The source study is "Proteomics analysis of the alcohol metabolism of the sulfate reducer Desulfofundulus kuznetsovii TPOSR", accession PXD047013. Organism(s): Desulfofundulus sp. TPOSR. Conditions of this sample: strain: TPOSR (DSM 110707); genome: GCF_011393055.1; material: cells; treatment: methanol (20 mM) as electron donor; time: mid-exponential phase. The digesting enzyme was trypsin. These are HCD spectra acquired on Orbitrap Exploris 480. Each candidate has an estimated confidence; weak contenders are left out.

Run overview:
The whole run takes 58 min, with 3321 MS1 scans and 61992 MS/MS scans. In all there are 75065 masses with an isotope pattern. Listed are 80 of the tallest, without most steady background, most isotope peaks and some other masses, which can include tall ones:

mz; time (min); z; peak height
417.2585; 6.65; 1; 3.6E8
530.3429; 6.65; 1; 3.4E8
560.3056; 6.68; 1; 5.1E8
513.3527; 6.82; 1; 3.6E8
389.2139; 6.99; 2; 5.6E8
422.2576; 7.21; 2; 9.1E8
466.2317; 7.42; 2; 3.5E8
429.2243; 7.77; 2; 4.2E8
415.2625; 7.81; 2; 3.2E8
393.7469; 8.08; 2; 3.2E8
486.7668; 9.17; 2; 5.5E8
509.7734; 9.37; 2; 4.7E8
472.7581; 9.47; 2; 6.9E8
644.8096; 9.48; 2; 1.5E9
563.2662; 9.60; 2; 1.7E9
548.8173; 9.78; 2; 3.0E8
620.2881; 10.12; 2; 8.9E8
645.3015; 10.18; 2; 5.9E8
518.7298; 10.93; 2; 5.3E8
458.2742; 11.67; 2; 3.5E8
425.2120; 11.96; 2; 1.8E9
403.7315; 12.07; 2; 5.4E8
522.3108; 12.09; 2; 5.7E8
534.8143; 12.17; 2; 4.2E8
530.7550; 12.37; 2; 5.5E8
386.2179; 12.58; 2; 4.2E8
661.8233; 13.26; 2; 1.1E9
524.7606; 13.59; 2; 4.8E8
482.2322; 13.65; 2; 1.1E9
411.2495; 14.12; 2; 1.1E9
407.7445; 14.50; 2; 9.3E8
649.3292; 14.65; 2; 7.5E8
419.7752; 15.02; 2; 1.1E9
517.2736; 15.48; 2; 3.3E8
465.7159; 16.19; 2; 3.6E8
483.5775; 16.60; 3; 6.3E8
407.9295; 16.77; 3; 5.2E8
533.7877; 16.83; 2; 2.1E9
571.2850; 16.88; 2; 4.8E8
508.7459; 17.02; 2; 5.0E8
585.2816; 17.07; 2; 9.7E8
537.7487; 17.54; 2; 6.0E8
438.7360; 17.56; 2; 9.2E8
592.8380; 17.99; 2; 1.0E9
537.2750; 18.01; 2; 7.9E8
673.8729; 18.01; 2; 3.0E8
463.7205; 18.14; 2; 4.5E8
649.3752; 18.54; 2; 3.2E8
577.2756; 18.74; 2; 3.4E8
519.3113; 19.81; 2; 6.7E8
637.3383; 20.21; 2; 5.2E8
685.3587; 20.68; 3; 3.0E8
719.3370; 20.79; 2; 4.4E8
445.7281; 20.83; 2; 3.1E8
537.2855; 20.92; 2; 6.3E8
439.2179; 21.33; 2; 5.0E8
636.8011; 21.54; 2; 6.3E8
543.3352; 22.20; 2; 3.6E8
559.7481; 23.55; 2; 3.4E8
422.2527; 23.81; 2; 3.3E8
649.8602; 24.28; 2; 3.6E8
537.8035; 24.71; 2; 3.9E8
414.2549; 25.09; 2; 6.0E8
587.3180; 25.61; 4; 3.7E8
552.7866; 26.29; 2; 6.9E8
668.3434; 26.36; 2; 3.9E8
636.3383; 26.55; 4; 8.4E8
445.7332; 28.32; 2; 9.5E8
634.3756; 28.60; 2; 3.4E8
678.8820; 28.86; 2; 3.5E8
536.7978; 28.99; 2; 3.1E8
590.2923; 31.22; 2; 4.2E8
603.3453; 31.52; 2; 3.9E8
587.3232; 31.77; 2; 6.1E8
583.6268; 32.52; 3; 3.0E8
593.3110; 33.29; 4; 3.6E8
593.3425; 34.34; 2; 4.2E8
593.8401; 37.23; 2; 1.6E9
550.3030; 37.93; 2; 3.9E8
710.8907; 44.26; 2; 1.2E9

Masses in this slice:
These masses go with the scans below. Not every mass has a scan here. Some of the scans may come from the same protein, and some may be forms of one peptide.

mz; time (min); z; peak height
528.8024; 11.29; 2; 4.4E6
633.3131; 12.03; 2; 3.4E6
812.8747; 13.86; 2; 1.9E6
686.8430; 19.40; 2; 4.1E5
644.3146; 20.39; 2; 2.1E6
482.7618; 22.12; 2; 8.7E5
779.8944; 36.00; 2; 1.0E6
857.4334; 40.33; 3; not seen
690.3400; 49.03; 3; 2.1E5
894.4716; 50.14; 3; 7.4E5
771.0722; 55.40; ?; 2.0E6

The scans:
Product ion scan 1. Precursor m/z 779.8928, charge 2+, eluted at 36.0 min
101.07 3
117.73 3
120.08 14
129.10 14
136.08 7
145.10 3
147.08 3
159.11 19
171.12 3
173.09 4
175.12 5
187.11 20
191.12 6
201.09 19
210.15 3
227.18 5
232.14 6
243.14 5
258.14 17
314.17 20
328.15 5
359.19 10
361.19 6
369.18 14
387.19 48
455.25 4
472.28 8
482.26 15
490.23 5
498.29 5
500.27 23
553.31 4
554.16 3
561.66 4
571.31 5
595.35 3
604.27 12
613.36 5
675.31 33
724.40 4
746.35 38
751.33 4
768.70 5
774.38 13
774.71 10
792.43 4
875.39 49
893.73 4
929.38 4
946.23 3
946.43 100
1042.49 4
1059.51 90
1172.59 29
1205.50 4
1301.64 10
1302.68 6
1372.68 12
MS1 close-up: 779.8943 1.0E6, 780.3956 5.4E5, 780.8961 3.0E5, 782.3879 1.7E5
Fragment assignments: 946.43 (y9+); 1059.51 (y10+); 875.39 (y8+); 387.19 (b4+); 746.35 (y7+); 675.31 (y6+); 1172.59 (y11+); 500.27 (b5+); 187.11 (b2+); 314.17 (int AEI); 201.09 (int AE); 159.11 (a2+); 258.14 (b3+); 482.26 (b5-H2O+); 369.18 (b4-H2O+); 1372.68 (y13+); 604.27 (y5+); 1301.64 (y12+); 359.19 (a4+); 472.28 (a5+); 232.14 (y2+); 361.19 (y3+); 613.36 (b6+); 243.14 (int EI); 490.23 (y4+); 227.18 (int IL); 175.12 (y1+); 1042.49 (y10-NH3+); 595.35 (b6-H2O+); 171.12 (int VA)
Candidates, best first: {"SVAEILAEAANEEGR": 0.50, "SVAEIIAEAANEEGR": 0.50}
From: Ketoisovalerate oxidoreductase (GFC01_08270, A0A6N7IQB5, Desulfofundulus thermobenzoicus)

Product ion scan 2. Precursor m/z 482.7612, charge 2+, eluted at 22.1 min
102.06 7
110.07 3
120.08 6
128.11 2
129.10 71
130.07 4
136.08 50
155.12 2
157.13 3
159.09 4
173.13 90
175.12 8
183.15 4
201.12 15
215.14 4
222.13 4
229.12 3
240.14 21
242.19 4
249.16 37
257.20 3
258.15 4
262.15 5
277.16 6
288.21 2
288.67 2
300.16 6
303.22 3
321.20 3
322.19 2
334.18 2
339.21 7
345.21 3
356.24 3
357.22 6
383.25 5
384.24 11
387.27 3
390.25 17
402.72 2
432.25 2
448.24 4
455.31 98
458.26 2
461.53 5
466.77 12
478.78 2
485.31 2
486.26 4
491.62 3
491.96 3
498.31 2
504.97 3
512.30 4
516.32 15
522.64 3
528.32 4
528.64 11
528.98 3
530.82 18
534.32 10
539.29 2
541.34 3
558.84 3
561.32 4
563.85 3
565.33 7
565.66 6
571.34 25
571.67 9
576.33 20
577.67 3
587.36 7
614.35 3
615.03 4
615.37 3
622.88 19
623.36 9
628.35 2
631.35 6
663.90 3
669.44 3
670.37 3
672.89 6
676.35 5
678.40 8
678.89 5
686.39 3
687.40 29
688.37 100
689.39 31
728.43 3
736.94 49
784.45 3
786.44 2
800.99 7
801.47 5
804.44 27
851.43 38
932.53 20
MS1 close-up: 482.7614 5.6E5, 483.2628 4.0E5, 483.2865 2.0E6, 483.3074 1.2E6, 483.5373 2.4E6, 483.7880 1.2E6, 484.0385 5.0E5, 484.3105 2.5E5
Fragment assignments: 688.37 (y6+); 136.08 (Y immonium); 851.43 (y7+); 249.16 (a2+); 516.32 (y4+); 175.12 (y1+); 102.06 (E immonium); 277.16 (b2+); 631.35 (y5+); 387.27 (y3+); 288.21 (y2+); 334.18 (b3+); 498.31 (y4-H2O+)
Candidates, best first: {"LYGDEVLR": 0.99}
From: Peptide deformylase (def, A0A1M6BPS5, Desulfofundulus thermosubterraneus)

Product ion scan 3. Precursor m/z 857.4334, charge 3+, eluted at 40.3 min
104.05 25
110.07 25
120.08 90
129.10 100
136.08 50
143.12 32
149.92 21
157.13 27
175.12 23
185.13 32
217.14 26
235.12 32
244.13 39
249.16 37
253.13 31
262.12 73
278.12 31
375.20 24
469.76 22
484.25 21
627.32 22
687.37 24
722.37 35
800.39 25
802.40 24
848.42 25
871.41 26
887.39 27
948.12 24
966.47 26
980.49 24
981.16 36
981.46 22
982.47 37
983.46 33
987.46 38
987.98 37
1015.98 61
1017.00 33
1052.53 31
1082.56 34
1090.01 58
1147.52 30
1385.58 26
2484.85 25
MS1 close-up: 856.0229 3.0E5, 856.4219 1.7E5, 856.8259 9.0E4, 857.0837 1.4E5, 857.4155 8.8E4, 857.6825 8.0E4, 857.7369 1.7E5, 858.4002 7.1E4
Fragment assignments: no assignments
Candidates, best first: not identified

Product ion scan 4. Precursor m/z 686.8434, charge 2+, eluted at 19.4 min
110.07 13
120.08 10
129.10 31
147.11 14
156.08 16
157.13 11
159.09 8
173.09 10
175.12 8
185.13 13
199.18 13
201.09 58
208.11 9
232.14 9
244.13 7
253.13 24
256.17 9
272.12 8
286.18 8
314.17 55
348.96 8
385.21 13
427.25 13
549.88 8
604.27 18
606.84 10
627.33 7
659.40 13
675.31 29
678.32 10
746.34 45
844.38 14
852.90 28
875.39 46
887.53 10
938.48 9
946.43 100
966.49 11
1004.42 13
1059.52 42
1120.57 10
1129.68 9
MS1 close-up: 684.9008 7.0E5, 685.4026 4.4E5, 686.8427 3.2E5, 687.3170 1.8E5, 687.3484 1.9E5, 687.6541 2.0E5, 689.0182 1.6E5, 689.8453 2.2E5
Fragment assignments: 946.43 (y9+); 201.09 (b2+); 314.17 (b3+); 875.39 (y8+); 746.34 (y7+); 1059.52 (y10+); 675.31 (y6+); 604.27 (y5+); 427.25 (b4+); 185.13 (int LA); 157.13 (int LA-CO); 173.09 (a2+); 678.32 (parent-NH3++); 232.14 (y2+); 286.18 (a3+); 175.12 (y1+); 272.12 (int AEA); 627.33 (b6+)
Candidates, best first: {"AEILAEAANEEGR": 0.50, "AEIIAEAANEEGR": 0.50}
From: Ketoisovalerate oxidoreductase (GFC01_08270, A0A6N7IQB5, Desulfofundulus thermobenzoicus)

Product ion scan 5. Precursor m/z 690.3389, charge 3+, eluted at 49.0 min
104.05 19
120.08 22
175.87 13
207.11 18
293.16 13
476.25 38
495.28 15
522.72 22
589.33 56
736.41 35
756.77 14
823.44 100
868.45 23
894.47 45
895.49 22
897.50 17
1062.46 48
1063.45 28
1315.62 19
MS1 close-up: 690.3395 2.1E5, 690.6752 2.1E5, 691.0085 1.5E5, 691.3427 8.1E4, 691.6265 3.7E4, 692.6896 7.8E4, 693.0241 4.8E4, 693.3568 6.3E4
Fragment assignments: 823.44 (y7+); 589.33 (y5+); 1062.46 (b9+); 894.47 (y8+); 476.25 (y4+); 736.41 (y6+); 868.45 (y15++); 120.08 (F immonium); 522.72 (b9-H2O++); 104.05 (M immonium); 1315.62 (b12-H2O+); 495.28 (y9-H2O++)
Candidates, best first: {"SDMEDRLSQLASFLEATR": 0.90}
From: Uncharacterized protein (SAMN02745219_03229, A0A1M6LST7, Desulfofundulus thermosubterraneus)

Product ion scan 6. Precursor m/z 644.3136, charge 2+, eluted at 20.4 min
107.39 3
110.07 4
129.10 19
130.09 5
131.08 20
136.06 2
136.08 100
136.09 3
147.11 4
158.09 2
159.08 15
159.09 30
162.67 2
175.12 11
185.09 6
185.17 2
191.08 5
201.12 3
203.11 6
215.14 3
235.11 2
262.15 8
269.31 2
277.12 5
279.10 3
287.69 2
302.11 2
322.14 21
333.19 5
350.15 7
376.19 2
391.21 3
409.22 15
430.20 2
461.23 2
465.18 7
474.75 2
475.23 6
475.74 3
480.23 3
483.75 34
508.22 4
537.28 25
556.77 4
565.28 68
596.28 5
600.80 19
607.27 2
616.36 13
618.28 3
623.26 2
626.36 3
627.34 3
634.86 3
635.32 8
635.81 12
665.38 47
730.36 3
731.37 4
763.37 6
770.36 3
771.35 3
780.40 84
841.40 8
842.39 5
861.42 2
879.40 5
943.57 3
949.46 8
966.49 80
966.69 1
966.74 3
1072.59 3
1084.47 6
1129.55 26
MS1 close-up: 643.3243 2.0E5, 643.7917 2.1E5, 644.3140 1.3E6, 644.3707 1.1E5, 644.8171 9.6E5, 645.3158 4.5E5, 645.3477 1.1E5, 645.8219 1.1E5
Fragment assignments: 136.08 (Y immonium); 780.40 (y6+); 966.49 (y7+); 565.28 (y8++); 665.38 (y5+); 483.75 (y7++); 159.09 (W immonium); 1129.55 (y8+); 537.28 (y4+); 322.14 (b3+); 131.08 (a2+); 600.80 (y9++); 159.08 (b2+); 409.22 (y3+); 175.12 (y1+); 262.15 (y2+); 949.46 (y7-NH3+); 465.18 (int YWD); 350.15 (int YW); 763.37 (y6-NH3+); 475.23 (y7-NH3++); 333.19 (y5++); 879.40 (b7+); 508.22 (b4+); 556.77 (y8-NH3++); 391.21 (y3-H2O+); 480.23 (a4+); 158.09 (y1-NH3+); 302.11 (int WD); 474.75 (y7-H2O++); 235.11 (int AY)
Candidates, best first: {"SAYWDKQFSR": 0.99}
From: 4Fe-4S dicluster domain-containing protein (SAMN02745219_00917, A0A1M6DHE3, Desulfofundulus thermosubterraneus)

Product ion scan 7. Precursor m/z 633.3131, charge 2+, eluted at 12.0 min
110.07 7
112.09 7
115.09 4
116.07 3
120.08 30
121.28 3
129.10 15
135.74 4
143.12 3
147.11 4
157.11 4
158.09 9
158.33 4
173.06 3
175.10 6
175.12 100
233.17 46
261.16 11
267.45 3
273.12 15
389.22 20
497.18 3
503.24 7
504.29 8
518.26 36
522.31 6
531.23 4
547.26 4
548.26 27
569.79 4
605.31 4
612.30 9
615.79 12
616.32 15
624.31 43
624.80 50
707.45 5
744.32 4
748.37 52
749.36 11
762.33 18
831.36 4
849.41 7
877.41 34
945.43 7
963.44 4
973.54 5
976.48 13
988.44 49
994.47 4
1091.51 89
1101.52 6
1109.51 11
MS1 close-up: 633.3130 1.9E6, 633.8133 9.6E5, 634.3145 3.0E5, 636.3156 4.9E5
Fragment assignments: 175.12 (y1+); 1091.51 (b9+); 748.37 (b6+); 624.80 (parent-NH3++); 988.44 (y8-NH3+); 233.17 (a2+); 624.31 (parent-H2O++); 518.26 (y4+); 877.41 (b7+); 120.08 (F immonium); 389.22 (y3+); 762.33 (y6+); 273.12 (y2-NH3+); 616.32 (b5-NH3+); 976.48 (b8+); 261.16 (b2+); 158.09 (y1-NH3+); 504.29 (b4+); 112.09 (R-NH3 immonium); 503.24 (y8++); 1101.52 (y9-NH3+); 157.11 (y1-H2O+); 744.32 (y6-H2O+)
Candidates, best first: {"FISREDEVDR": 0.99}
From: 4Fe-4S dicluster domain-containing protein (SAMN02745219_00917, A0A1M6DHE3, Desulfofundulus thermosubterraneus)

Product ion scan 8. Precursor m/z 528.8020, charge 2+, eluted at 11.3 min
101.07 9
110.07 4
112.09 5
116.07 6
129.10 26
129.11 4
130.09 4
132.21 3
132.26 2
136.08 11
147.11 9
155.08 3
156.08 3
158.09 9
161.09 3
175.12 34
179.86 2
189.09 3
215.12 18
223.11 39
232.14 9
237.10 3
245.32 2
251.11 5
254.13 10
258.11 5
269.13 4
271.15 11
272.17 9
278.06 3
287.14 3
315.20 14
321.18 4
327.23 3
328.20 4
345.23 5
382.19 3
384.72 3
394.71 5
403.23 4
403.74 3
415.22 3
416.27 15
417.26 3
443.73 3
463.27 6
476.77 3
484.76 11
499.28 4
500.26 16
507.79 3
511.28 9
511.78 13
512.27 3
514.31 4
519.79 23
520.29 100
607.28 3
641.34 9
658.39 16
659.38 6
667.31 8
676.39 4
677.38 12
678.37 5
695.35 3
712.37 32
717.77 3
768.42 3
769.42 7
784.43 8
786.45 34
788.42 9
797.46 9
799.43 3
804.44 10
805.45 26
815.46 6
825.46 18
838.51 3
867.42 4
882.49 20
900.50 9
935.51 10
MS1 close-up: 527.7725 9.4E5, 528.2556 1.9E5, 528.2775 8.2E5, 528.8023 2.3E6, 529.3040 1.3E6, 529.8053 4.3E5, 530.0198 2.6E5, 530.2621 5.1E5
Fragment assignments: 520.29 (parent-NH3++); 786.45 (y7+); 175.12 (y1+); 712.37 (b6+); 519.79 (parent-H2O++); 882.49 (b8+); 215.12 (y2-NH3+); 825.46 (b7+); 658.39 (y6+); 416.27 (y4+); 271.15 (b2+); 254.13 (b2-NH3+); 158.09 (y1-NH3+); 232.14 (y2+); 101.07 (Q immonium); 641.34 (b5+); 769.42 (y7-NH3+); 463.27 (y8-NH3++); 258.11 (int QE); 112.09 (R-NH3 immonium); 345.23 (y3+); 328.20 (y3-NH3+); 321.18 (b5++); 129.11 (R immonium); 382.19 (b3-NH3+); 695.35 (b6-NH3+)
Candidates, best first: {"NRQEIAIGR": 0.99}
From: Fe2+ transport system protein FeoA (SAMN02745219_02511, A0A1M6J5B6, Desulfofundulus thermosubterraneus)

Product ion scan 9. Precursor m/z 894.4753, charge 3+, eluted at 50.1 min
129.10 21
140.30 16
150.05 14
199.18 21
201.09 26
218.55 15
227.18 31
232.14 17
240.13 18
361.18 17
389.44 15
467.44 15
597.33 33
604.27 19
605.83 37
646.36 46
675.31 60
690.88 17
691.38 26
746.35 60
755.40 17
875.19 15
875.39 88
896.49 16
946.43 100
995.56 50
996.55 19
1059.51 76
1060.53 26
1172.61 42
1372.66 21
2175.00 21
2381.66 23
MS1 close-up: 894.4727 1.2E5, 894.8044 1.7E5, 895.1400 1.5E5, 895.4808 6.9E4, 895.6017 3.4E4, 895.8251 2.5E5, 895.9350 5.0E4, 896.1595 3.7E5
Fragment assignments: 946.43 (y9+); 875.39 (y8+); 1059.51 (y10+); 675.31 (y6+); 746.35 (y7+); 995.56 (b11+); 1172.61 (y11+); 227.18 (b2+); 201.09 (int AE); 1372.66 (y13+); 199.18 (a2+); 604.27 (y5+); 361.18 (y3+); 232.14 (y2+); 896.49 (b10+)
Candidates, best first: {"ILLAGEGGQGVQSVAEILAEAANEEGR": 0.45, "ILLAGEGGQGVQSVAEIIAEAANEEGR": 0.45}
From: Ketoisovalerate oxidoreductase (GFC01_08270, A0A6N7IQB5, Desulfofundulus thermobenzoicus)

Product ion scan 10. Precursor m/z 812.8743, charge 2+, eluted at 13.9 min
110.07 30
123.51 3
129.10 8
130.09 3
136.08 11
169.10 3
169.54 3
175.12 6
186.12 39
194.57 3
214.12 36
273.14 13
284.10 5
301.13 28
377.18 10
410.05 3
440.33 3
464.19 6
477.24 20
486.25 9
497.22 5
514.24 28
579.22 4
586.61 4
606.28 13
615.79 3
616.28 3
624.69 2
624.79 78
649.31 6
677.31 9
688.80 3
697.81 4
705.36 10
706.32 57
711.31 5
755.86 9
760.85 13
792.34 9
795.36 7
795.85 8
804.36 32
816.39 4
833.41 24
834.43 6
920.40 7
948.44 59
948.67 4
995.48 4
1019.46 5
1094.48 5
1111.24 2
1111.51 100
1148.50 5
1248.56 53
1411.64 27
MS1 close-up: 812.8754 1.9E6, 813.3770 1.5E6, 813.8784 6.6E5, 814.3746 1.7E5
Fragment assignments: 1111.51 (y9+); 624.79 (y10++); 948.44 (y8+); 706.32 (y11++); 1248.56 (y10+); 186.12 (a2+); 214.12 (b2+); 804.36 (parent-NH3++); 110.07 (H immonium); 301.13 (int YH); 514.24 (b4+); 1411.64 (y11+); 833.41 (y7+); 477.24 (y4+); 273.14 (int YH-CO); 606.28 (y5+); 136.08 (Y immonium); 705.36 (y6+); 377.18 (b3+); 486.25 (a4+); 792.34 (b6+); 677.31 (b5+); 755.86 (y12++); 920.40 (b7+); 464.19 (int YHY); 649.31 (a5+); 175.12 (y1+); 1094.48 (y9-NH3+); 497.22 (b4-NH3+); 1019.46 (b8+); 1148.50 (b9+); 697.81 (y11-NH3++); 816.39 (y7-NH3+); 579.22 (int YHYD); 615.79 (y10-H2O++); 616.28 (y10-NH3++)
Candidates, best first: {"NVYHYDQVESTNR": 0.99}
From: Bifunctional ligase/repressor BirA (birA, A0A1M6JX15, Desulfofundulus thermosubterraneus)

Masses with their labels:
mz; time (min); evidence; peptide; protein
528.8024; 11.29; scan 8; NRQEIAIGR; Fe2+ transport system protein FeoA (A0A1M6J5B6)
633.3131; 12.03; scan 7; FISREDEVDR; 4Fe-4S dicluster domain-containing protein (A0A1M6DHE3)
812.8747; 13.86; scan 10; NVYHYDQVESTNR; birA
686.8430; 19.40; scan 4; AEILAEAANEEGR (I or L uncertain); Ketoisovalerate oxidoreductase (A0A6N7IQB5)
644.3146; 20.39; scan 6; SAYWDKQFSR; 4Fe-4S dicluster domain-containing protein (A0A1M6DHE3)
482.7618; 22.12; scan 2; LYGDEVLR; def
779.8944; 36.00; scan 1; SVAEILAEAANEEGR (I or L uncertain); Ketoisovalerate oxidoreductase (A0A6N7IQB5)
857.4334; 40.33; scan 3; no label; -
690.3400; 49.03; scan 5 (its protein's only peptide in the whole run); SDMEDRLSQLASFLEATR; Uncharacterized protein (A0A1M6LST7) (rests on one peptide)
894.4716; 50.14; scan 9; ILLAGEGGQGVQSVAEILAEAANEEGR (I or L uncertain); Ketoisovalerate oxidoreductase (A0A6N7IQB5)
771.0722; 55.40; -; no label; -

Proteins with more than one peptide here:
- Scans 1, 4 and 9: 3 peptides of Ketoisovalerate oxidoreductase (GFC01_08270, A0A6N7IQB5, Desulfofundulus thermobenzoicus). These scans cover residues 7-33 of its 188 residues.
- Scans 6 and 7: 2 peptides of 4Fe-4S dicluster domain-containing protein (SAMN02745219_00917, A0A1M6DHE3, Desulfofundulus thermosubterraneus). These scans cover residues 43-52 and 203-212 of its 323 residues.